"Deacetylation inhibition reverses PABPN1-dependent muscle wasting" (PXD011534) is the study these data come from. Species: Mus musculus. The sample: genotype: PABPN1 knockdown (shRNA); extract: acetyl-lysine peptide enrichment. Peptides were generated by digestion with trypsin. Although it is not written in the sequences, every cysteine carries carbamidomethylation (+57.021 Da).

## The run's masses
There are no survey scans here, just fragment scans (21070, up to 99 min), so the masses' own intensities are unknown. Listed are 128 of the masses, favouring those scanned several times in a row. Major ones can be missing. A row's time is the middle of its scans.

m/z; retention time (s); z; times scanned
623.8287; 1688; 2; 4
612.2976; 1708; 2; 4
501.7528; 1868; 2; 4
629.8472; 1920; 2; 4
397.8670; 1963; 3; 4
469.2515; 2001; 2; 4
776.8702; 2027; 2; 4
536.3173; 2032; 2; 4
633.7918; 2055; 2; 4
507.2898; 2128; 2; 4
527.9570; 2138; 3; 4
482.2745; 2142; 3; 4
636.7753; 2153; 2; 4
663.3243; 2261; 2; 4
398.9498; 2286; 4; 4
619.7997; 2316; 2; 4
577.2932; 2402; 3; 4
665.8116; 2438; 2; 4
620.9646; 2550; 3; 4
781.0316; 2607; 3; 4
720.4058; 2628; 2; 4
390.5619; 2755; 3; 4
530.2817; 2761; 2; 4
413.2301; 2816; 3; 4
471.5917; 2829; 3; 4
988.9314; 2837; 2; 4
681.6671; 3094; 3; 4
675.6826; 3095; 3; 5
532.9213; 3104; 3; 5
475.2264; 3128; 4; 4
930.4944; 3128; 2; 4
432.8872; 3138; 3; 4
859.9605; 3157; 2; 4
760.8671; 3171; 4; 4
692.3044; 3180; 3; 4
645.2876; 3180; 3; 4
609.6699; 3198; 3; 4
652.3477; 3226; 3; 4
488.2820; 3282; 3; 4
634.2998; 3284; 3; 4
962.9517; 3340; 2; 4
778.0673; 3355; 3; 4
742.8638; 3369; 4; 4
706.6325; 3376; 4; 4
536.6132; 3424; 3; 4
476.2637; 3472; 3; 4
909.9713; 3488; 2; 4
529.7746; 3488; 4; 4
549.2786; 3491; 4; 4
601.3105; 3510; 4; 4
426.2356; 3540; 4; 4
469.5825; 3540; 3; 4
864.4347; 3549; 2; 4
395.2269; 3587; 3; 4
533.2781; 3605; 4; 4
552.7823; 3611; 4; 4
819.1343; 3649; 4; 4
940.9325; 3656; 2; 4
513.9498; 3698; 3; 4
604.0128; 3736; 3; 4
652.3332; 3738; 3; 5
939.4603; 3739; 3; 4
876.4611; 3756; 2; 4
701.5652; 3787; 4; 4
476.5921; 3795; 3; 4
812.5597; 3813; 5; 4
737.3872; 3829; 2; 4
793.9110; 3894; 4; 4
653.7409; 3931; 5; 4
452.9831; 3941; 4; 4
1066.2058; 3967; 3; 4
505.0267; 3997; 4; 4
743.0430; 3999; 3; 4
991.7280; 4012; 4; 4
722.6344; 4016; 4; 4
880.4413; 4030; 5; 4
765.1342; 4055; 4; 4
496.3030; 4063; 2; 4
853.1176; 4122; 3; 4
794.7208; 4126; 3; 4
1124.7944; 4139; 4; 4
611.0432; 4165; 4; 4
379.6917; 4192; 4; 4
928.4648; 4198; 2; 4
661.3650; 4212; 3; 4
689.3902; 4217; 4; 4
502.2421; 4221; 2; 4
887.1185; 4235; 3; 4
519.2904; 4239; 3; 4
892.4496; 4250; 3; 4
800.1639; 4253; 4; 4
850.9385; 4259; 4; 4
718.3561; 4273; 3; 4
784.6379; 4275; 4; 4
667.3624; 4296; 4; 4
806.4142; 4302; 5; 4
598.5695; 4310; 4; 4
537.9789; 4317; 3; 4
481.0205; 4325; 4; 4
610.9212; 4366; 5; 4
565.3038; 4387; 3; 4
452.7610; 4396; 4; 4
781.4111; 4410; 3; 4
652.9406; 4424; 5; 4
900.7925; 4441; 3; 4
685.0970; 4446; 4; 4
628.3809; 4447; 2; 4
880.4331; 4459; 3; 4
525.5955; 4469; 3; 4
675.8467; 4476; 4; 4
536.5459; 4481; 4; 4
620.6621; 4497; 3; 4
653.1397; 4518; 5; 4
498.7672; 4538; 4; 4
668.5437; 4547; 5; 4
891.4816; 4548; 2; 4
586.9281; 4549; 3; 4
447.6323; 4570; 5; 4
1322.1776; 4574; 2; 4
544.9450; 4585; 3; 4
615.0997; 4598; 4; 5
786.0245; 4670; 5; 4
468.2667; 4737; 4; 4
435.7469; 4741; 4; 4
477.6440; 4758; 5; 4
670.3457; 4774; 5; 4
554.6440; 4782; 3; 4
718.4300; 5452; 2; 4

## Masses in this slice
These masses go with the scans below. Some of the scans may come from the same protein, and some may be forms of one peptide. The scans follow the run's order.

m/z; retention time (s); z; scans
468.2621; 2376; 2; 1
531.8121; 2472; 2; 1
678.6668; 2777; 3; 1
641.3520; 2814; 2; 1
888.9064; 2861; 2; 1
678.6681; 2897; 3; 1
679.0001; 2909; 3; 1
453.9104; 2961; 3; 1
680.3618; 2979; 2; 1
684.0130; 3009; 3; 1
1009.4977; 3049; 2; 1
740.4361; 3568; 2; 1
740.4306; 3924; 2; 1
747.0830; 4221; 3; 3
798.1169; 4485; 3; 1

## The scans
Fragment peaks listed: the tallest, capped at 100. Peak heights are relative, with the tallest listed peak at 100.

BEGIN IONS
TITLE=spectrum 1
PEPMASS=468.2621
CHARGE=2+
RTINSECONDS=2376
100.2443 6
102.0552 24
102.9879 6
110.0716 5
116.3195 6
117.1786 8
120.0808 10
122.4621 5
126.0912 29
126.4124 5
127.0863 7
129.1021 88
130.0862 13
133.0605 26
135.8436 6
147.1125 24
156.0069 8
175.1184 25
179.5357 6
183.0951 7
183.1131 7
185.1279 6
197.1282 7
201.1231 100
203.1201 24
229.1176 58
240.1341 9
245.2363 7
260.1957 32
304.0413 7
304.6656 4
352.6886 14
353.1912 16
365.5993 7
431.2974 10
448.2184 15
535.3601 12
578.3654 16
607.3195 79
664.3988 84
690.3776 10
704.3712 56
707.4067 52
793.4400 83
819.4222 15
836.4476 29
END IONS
Fragment ions:
y1 147.1125
y2 260.1957
y3 431.2974
y4 578.3654
y5 707.4067
y6 836.4476
b2 229.1176
y1-H2O 129.1021
y1-NH3 130.0862
y5-NH3 690.3776
y6-NH3 819.4222
a2 201.1231
internal EFK[+43.0058] 448.2184
imm. E 102.0552
imm. F 120.0808
Likeliest peptide: VEEFK[+43.0058]LK (highly likely, 90%)

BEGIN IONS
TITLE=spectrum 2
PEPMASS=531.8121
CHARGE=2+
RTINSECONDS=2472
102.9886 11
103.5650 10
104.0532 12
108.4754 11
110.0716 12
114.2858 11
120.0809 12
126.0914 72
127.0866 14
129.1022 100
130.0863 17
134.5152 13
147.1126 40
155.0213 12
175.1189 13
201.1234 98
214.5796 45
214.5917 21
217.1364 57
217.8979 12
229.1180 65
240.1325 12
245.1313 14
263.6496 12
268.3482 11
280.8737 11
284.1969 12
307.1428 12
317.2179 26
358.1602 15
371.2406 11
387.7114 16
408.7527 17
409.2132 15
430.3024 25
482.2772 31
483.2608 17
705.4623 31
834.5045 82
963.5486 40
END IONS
Compared with scan 1, this peptide measures about 127.10 Da heavier. The peaks in common include scan 1's b2 and y1. Shifted by that mass: that scan's y4 to 705.4623 (y5 here), y5 to 834.5045 (y6 here), y6 to 963.5486 (y7 here).
Fragment ions:
y1 147.1126
y2 317.2179
y3 430.3024
y5 705.4623
y6 834.5045
y7 963.5486
y7++ 482.2772
b2 229.1180
b3 358.1602
y1-H2O 129.1022
y1-NH3 130.0863
y6-H2O++ 408.7527
a2 201.1234
internal LK[+42.0106] 284.1969
imm. F 120.0809
imm. K(ac)-NH3 126.0914
Likeliest peptide: VEEFKLK[+42.0106]K (highly likely, 95%)

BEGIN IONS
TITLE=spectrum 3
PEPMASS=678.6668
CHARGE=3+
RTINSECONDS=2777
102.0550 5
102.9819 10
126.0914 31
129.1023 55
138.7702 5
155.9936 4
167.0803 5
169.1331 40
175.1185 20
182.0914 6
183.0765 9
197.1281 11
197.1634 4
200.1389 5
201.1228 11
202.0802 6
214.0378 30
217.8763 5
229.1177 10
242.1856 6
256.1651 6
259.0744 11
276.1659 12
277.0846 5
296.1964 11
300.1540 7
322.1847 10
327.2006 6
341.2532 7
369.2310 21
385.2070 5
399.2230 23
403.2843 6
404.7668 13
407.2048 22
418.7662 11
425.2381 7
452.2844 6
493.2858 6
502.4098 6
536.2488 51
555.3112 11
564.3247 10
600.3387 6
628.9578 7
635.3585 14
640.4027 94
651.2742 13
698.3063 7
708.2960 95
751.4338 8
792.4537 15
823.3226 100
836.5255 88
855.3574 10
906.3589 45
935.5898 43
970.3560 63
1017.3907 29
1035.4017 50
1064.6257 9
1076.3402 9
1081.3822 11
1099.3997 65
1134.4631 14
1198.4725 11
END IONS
Fragment ions:
y1 175.1185
y2 276.1659
y3 407.2048
y4 536.2488
y5 651.2742
y6 708.2960
y7 823.3226
y8 970.3560
y9 1099.3997
y10 1198.4725
b2 242.1856
b3 341.2532
b5 640.4027
b6++ 369.2310
b7 836.5255
b7++ 418.7662
b8 935.5898
b9 1064.6257
y8-CH4SO 906.3589
y9-CH4SO 1035.4017
y9-H2O 1081.3822
y10-CH4SO 1134.4631
b4-H2O 452.2844
internal PV-CO 169.1331
internal PV 197.1281
internal VE-CO 201.1228
internal VE 229.1177
internal EM[+15.9949]-H2O 259.0744
internal EM[+15.9949] 277.0846
internal PVV 296.1964
internal EK[+42.0106] 300.1540
internal VEK[+42.0106] 399.2230
internal PVVE 425.2381
imm. E 102.0550
imm. K(ac)-NH3 126.0914
Likeliest peptide: IKVEK[+42.0106]PVVEM[+15.9949]DGDEMTR (almost certain, 99%)

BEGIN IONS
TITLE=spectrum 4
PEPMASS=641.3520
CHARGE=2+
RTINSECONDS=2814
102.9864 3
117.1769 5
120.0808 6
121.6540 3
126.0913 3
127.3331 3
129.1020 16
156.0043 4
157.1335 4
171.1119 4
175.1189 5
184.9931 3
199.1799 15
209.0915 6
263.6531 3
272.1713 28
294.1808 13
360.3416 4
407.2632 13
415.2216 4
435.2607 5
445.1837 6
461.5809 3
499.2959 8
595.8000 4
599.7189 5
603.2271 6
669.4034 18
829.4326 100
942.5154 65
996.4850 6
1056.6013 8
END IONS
Fragment ions:
y1 175.1189
y2 272.1713
y4 499.2959
y5 669.4034
y6 829.4326
y6++ 415.2216
y7 942.5154
b2-H2O 209.0915
b4-H2O 435.2607
internal CK[+42.0106]N 445.1837
imm. K(ac)-NH3 126.0913
Likeliest peptide: EPIICK[+42.0106]NIPR (almost certain, 99%)

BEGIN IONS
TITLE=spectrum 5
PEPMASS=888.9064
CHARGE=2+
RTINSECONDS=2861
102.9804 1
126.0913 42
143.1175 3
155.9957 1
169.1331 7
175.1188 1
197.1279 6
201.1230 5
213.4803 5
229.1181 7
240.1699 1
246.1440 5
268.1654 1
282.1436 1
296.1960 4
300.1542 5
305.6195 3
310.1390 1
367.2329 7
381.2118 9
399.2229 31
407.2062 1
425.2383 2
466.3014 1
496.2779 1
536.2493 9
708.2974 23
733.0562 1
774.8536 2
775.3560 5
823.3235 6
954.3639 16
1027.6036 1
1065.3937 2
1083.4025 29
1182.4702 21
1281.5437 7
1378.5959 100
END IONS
Relative to scan 3, this peptide measures about 257.18 Da lighter. The peaks in common include that scan's y1, y3, y4, y6 and y7.
Fragment ions:
y1 175.1188
y3 407.2062
y4 536.2493
y6 708.2974
y7 823.3235
y8 954.3639
y9 1083.4025
y10 1182.4702
y11 1281.5437
y12 1378.5959
y13++ 774.8536
b2 229.1181
b3 399.2229
b4 496.2779
y9-H2O 1065.3937
b3-H2O 381.2118
a2 201.1230
internal PV-CO 169.1331
internal PV 197.1279
internal K[+42.0106]P-CO 240.1699
internal K[+42.0106]P 268.1654
internal EK[+42.0106]-H2O 282.1436
internal PVV 296.1960
internal EK[+42.0106] 300.1542
internal K[+42.0106]PV 367.2329
internal PVVE 425.2383
internal K[+42.0106]PVV 466.3014
imm. K(ac)-NH3 126.0913
imm. K(ac) 143.1175
Likeliest peptide: VEK[+42.0106]PVVEMDGDEMTR (almost certain, 99%)

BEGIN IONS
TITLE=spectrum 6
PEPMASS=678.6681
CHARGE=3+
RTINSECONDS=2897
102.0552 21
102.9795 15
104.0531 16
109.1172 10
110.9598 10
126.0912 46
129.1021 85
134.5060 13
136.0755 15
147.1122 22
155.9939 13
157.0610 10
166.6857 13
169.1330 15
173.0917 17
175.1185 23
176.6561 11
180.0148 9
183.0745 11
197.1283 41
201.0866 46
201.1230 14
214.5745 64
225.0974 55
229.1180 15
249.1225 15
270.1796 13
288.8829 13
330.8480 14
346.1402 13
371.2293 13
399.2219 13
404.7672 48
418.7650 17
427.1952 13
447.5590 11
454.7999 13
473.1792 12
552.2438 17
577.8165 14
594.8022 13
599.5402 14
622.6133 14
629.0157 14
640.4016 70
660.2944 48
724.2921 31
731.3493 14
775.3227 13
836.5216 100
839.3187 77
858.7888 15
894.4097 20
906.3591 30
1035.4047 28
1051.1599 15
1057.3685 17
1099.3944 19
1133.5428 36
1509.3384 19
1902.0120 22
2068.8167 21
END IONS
Same precursor as scan 3, but 2 min later. A modification may sit on another residue here, which would move the fragments between the two sites. Shared peaks include scan 3's b5, b7, b7++, y1 and y9.
Fragment ions:
y1 175.1185
y4 552.2438
y6 724.2921
y7 839.3187
y9 1099.3944
b5 640.4016
b7 836.5216
b7++ 418.7650
y6-CH4SO 660.2944
y7-CH4SO 775.3227
y8-CH4SO 906.3591
y9-CH4SO 1035.4047
internal VEK[+42.0106] 399.2219
imm. E 102.0552
imm. M 104.0531
imm. K(ac)-NH3 126.0912
Likeliest peptide: IKVEK[+42.0106]PVVEMDGDEM[+15.9949]TR (highly likely, 85%)

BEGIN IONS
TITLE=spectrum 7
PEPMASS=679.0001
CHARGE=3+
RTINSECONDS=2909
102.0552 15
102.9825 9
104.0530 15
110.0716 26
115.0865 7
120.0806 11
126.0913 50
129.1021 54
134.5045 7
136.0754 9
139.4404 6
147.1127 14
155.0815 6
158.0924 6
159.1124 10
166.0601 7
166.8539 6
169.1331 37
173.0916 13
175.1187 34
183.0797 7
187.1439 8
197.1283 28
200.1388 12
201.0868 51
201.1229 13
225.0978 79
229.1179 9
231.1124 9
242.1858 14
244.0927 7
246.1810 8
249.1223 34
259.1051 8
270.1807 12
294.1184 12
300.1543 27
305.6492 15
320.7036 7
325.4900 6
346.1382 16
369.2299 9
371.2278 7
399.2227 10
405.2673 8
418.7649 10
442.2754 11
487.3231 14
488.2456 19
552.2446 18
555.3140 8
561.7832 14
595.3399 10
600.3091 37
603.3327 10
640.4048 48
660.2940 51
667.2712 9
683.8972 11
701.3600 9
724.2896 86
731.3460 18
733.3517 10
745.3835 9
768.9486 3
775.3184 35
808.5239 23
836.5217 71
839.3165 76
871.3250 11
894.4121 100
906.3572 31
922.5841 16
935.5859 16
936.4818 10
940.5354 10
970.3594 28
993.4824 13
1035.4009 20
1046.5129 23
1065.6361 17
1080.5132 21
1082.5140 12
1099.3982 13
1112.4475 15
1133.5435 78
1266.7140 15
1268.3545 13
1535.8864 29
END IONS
Fragment ions:
y1 175.1187
y4 552.2446
y5 667.2712
y6 724.2896
y7 839.3165
y8 970.3594
y9 1099.3982
b2 242.1858
b5 640.4048
b5++ 320.7036
b6++ 369.2299
b7 836.5217
b7++ 418.7649
b8 935.5859
y1-NH3 158.0924
y4-CH4SO 488.2456
y6-CH4SO 660.2940
y7-CH4SO 775.3184
y8-CH4SO 906.3572
y9-CH4SO 1035.4009
a7 808.5239
internal VEK[+42.0106] 399.2227
imm. E 102.0552
imm. M 104.0530
imm. K(ac)-NH3 126.0913
Likeliest peptide: IKVEK[+42.0106]PVVEMDGDEM[+15.9949]TR selected as M+1 (almost certain, 99%)

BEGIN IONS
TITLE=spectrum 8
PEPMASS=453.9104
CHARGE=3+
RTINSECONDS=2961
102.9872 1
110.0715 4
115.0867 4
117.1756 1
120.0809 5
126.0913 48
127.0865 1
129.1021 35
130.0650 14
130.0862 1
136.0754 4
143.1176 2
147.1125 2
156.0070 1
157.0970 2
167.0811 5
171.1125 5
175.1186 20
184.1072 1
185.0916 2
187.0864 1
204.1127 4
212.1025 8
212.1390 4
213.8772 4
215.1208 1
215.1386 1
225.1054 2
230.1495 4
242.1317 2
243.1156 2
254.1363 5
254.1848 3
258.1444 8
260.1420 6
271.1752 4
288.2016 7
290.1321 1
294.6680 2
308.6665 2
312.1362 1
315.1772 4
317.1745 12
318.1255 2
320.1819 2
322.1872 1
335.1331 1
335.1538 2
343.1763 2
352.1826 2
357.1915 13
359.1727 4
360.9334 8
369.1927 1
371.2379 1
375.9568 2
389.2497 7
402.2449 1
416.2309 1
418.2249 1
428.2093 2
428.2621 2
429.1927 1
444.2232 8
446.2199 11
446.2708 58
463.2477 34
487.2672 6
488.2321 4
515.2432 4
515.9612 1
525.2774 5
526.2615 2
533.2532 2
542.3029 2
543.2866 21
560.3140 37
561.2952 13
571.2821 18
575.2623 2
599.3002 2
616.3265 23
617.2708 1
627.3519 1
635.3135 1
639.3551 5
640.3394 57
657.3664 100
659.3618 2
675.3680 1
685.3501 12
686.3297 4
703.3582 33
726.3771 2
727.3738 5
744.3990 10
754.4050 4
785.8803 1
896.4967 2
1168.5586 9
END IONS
Fragment ions:
y1 175.1186
y2 288.2016
y3 389.2497
y4 446.2708
y5 560.3140
y6 657.3664
y7 744.3990
b2 260.1420
b3 446.2199
b4 616.3265
b4++ 308.6665
b5 703.3582
b5++ 352.1826
y2-NH3 271.1752
y3-H2O 371.2379
y4-H2O 428.2621
y5-H2O 542.3029
y5-NH3 543.2866
y6-H2O 639.3551
y6-NH3 640.3394
y6-H2O++ 320.1819
y7-NH3 727.3738
y8-H2O 896.4967
b2-H2O 242.1317
b2-NH3 243.1156
b3-H2O 428.2093
b3-NH3 429.1927
b4-NH3 599.3002
b5-H2O 685.3501
b5-NH3 686.3297
b5-H2O++ 343.1763
a3 418.2249
a5 675.3680
internal SP-CO 157.0970
internal SP-H2O 167.0811
internal PN-CO 184.1072
internal SP 185.0916
internal PN 212.1025
internal TI 215.1386
internal K[+42.0106]S-CO 230.1495
internal K[+42.0106]S 258.1444
internal MW-CO 290.1321
internal MW 318.1255
internal WK[+42.0106] 357.1915
internal WK[+42.0106]S 444.2232
internal MWK[+42.0106] 488.2321
internal MWK[+42.0106]S 575.2623
imm. K(ac)-NH3 126.0913
imm. K(ac) 143.1176
Likeliest peptide: KMWK[+42.0106]SPNGTIR (almost certain, 99%)

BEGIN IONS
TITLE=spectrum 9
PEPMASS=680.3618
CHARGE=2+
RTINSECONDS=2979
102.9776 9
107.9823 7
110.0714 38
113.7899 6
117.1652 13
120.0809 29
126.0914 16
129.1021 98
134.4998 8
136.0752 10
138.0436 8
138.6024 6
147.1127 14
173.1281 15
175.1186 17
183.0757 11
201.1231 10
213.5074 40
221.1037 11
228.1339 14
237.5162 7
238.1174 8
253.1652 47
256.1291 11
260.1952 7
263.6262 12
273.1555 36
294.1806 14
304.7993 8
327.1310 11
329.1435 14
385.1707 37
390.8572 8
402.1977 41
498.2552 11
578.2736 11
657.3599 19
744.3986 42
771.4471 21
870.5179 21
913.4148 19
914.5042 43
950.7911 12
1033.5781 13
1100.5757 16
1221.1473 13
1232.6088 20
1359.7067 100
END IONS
The same neutral mass as scan 8, in a different charge state and at about the same time. The peaks in common include that scan's y1, y6 and y7.
Fragment ions:
y1 175.1186
y6 657.3599
y7 744.3986
y8 914.5042
y9 1100.5757
imm. K(ac)-NH3 126.0914
Likeliest peptide: KMWK[+42.0106]SPNGTIR (highly likely, 90%)

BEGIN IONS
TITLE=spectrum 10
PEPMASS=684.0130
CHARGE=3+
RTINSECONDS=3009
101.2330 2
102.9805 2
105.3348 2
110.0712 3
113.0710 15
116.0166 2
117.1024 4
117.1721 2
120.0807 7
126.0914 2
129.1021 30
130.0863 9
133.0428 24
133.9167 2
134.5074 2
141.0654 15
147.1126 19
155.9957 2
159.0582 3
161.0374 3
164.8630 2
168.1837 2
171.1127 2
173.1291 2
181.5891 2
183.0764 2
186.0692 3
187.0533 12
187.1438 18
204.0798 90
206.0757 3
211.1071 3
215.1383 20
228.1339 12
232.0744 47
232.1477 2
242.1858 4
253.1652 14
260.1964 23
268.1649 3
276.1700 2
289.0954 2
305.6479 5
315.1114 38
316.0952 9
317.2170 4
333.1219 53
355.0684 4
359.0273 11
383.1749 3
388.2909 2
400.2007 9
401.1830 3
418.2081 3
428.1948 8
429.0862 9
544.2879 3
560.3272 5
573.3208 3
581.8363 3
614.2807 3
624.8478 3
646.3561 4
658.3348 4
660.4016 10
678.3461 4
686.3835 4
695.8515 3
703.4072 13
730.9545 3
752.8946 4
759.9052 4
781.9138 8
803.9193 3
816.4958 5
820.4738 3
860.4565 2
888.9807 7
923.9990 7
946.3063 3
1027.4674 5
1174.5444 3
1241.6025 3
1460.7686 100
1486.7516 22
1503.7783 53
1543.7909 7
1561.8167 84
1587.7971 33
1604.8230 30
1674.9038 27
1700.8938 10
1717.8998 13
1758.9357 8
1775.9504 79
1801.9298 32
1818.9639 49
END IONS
Fragment ions: no assignments
Likeliest peptide: unassigned

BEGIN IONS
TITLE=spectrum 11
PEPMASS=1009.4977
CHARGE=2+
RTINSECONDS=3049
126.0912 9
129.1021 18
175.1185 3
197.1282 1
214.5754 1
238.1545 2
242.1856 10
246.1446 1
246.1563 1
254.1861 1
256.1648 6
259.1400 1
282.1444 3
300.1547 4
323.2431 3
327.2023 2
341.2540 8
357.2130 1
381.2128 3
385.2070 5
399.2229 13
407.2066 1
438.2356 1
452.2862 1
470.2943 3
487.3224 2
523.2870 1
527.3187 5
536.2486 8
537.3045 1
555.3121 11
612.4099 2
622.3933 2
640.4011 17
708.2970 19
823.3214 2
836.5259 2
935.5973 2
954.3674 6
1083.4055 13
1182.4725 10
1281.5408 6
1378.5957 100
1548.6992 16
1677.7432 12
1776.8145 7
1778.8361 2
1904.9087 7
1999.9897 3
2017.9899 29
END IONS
Against scan 3, the neutral mass is about 16.00 Da lighter. Recurring here: scan 3's b5, b7, b8, y1, y3, y4, y6 and y7. Moved by the same mass: that scan's y8 to 954.3674, y9 to 1083.4055, y10 to 1182.4725.
Fragment ions:
y1 175.1185
y3 407.2066
y4 536.2486
y6 708.2970
y7 823.3214
y8 954.3674
y9 1083.4055
y10 1182.4725
y11 1281.5408
y12 1378.5957
y13 1548.6992
y14 1677.7432
y15 1776.8145
y16 1904.9087
b2 242.1856
b3 341.2540
b4 470.2943
b5 640.4011
b7 836.5259
b8 935.5973
y2-NH3 259.1400
b3-H2O 323.2431
b4-H2O 452.2862
b5-H2O 622.3933
a5 612.4099
precursor 2017.9899
internal PV 197.1282
internal EK[+42.0106]-H2O 282.1444
internal EK[+42.0106] 300.1547
internal KVE 357.2130
internal VEK[+42.0106]-H2O 381.2128
internal VEK[+42.0106] 399.2229
internal KVEK[+42.0106] 527.3187
imm. K(ac)-NH3 126.0912
Likeliest peptide: IKVEK[+42.0106]PVVEMDGDEMTR (almost certain, 99%)

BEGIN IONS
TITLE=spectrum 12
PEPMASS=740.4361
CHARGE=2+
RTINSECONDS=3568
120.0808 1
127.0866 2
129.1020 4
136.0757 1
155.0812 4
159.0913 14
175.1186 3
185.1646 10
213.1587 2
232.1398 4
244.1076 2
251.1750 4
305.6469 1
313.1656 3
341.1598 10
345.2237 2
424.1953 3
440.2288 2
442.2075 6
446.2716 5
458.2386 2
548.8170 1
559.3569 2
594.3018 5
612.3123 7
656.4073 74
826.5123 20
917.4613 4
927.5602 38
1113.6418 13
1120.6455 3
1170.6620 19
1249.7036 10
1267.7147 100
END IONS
Fragment ions:
y1 175.1186
y2 232.1398
y3 345.2237
y4 446.2716
y5 559.3569
y6 656.4073
y7 826.5123
y8 927.5602
y9 1113.6418
y10 1170.6620
y11 1267.7147
b2 213.1587
y11-H2O 1249.7036
a2 185.1646
internal PG-CO 127.0866
internal PG 155.0812
internal GW 244.1076
internal PGW 341.1598
internal VPGW 440.2288
internal PGWT 442.2075
internal WTK[+42.0106] 458.2386
internal PGWTK[+42.0106] 612.3123
imm. W 159.0913
Likeliest peptide: LVPGWTK[+42.0106]PITIGR (almost certain, 99%)

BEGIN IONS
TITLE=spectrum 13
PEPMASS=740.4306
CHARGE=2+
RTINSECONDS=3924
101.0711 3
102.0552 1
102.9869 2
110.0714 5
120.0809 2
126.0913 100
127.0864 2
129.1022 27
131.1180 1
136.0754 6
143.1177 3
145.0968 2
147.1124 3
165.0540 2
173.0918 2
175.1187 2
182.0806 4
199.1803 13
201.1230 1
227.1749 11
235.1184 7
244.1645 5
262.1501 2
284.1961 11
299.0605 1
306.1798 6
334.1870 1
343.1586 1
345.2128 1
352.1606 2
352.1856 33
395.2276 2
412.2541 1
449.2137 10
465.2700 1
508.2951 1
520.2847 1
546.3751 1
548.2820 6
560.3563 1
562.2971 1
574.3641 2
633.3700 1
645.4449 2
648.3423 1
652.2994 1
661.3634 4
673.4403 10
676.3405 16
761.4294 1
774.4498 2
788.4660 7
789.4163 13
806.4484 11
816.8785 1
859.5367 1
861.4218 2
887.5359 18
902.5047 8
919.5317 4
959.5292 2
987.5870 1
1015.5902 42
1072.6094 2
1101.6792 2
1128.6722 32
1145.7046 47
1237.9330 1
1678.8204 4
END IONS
Fragment ions:
y1 182.0806
y2 352.1856
y3 465.2700
b2 227.1749
b5 574.3641
b6 673.4403
b7 788.4660
b8 887.5359
b9 1015.5902
b9++ 508.2951
b10 1128.6722
y6-H2O 789.4163
y9-NH3++ 562.2971
a2 199.1803
a5 546.3751
a6 645.4449
a8 859.5367
internal PHV 334.1870
internal DVQ 343.1586
internal HVD 352.1606
internal QLK[+42.0106] 412.2541
internal PHVD 449.2137
internal PHVDV 548.2820
internal PHVDVQ 676.3405
imm. Q 101.0711
imm. H 110.0714
imm. K(ac)-NH3 126.0913
imm. Y 136.0754
imm. K(ac) 143.1177
Likeliest peptide: LILPHVDVQLK[+42.0106]Y (almost certain, 99%)

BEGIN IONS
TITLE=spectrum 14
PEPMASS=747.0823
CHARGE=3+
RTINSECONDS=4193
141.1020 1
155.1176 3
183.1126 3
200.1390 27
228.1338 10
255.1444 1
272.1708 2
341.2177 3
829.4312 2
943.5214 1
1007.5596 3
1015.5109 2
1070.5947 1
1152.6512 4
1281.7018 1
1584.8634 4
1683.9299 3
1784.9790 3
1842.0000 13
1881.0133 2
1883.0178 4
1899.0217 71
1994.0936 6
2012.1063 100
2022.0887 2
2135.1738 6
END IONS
Fragment ions:
y2 272.1708
y6 829.4312
y9 1152.6512
y10 1281.7018
y12 1584.8634
y13 1683.9299
y14 1784.9790
y15 1842.0000
y16 1899.0217
y17 2012.1063
b2 228.1338
b3 341.2177
y2-NH3 255.1444
y16-H2O 1881.0133
y17-H2O 1994.0936
a2 200.1390
Likeliest peptide: NILGGTVFREPIICK[+42.0106]NIPR (almost certain, 99%)

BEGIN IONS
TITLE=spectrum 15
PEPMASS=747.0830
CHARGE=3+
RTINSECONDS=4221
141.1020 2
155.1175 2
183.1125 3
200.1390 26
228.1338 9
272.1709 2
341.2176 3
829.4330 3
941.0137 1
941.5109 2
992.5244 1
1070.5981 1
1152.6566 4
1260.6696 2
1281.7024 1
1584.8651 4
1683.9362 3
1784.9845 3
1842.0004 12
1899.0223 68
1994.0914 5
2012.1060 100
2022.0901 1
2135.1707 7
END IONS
Same precursor as scan 14 and at about the same time. Shared peaks include scan 14's y9, y10, y12, y13, y14, y15, y16 and y17.
Fragment ions:
y2 272.1709
y6 829.4330
y9 1152.6566
y10 1281.7024
y12 1584.8651
y13 1683.9362
y14 1784.9845
y15 1842.0004
y16 1899.0223
y17 2012.1060
b2 228.1338
b3 341.2176
y16-H2O++ 941.0137
y17-H2O 1994.0914
b9-NH3 941.5109
a2 200.1390
Likeliest peptide: NILGGTVFREPIICK[+42.0106]NIPR (almost certain, 99%)

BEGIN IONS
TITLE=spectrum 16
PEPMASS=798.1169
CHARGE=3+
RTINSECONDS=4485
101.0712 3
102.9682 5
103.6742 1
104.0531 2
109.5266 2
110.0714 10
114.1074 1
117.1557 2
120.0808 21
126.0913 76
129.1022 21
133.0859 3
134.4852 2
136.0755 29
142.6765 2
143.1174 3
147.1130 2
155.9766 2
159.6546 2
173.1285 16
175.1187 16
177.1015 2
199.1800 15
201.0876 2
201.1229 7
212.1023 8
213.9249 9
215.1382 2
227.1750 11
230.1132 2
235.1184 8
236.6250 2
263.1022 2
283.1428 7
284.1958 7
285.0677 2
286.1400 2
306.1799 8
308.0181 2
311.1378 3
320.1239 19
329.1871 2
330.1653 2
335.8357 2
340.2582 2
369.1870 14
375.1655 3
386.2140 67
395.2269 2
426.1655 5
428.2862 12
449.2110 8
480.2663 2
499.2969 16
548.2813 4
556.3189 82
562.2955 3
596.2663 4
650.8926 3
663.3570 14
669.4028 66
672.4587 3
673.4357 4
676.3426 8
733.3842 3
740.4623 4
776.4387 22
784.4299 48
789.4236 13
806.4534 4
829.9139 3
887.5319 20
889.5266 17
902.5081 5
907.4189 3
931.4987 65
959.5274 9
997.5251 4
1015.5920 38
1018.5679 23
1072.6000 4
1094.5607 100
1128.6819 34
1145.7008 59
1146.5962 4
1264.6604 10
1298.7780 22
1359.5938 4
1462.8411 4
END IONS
Compared with scan 13, this peptide measures about 912.48 Da heavier. Shared peaks include that scan's b2, b6, b8, b9 and b10. Shifted by that mass: scan 13's y1 to 1094.5607 (y9 here), y2 to 1264.6604 (y10 here).
Fragment ions:
y1 175.1187
y3 386.2140
y4 499.2969
y5 556.3189
y6 669.4028
y7 784.4299
y8 931.4987
y9 1094.5607
y10 1264.6604
b2 227.1750
b3 340.2582
b6 673.4357
b8 887.5319
b9 1015.5920
b10 1128.6819
b11 1298.7780
y3-NH3 369.1870
a2 199.1800
internal PN 212.1023
internal PH 235.1184
internal FD 263.1022
internal YF-CO 283.1428
internal LK[+42.0106] 284.1958
internal DLG 286.1400
internal YF 311.1378
internal YFD 426.1655
internal PHVD 449.2110
internal PHVDV 548.2813
internal K[+42.0106]YFD 596.2663
internal PHVDVQ 676.3426
imm. Q 101.0712
imm. H 110.0714
imm. F 120.0808
imm. K(ac)-NH3 126.0913
imm. Y 136.0755
imm. K(ac) 143.1174
Likeliest peptide: LILPHVDVQLK[+42.0106]YFDLGLPNR (almost certain, 99%)

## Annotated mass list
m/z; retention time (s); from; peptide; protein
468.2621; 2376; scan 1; VEEFK[+43.0058]LK; Idh2 (or a close relative)
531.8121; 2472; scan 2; VEEFKLK[+42.0106]K; Idh2
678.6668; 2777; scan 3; IKVEK[+42.0106]PVVEM[+15.9949]DGDEMTR; Idh2
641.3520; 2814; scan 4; EPIICK[+42.0106]NIPR; Idh2
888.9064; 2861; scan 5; VEK[+42.0106]PVVEMDGDEMTR; Idh2
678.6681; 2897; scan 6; IKVEK[+42.0106]PVVEMDGDEM[+15.9949]TR; Idh2
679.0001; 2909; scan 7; IKVEK[+42.0106]PVVEMDGDEM[+15.9949]TR selected as M+1; Idh2
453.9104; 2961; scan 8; KMWK[+42.0106]SPNGTIR; Idh2
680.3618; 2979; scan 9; KMWK[+42.0106]SPNGTIR; Idh2
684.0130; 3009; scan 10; unknown; -
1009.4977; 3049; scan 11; IKVEK[+42.0106]PVVEMDGDEMTR; Idh2
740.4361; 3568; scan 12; LVPGWTK[+42.0106]PITIGR; Idh2
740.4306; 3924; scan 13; LILPHVDVQLK[+42.0106]Y; Idh2
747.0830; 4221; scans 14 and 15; NILGGTVFREPIICK[+42.0106]NIPR; Idh2
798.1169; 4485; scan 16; LILPHVDVQLK[+42.0106]YFDLGLPNR; Idh2

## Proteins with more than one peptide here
- Scans 1, 2, 3, 4, 5, 6, 7, 8, 9, 11, 12, 13, 14, 15 and 16: 10 peptides of Isocitrate dehydrogenase [NADP], mitochondrial (Idh2, P54071). These scans cover residues 44-60, 70-89 and 123-172 of its 452 residues. 1 of the peptides could also come from a close relative.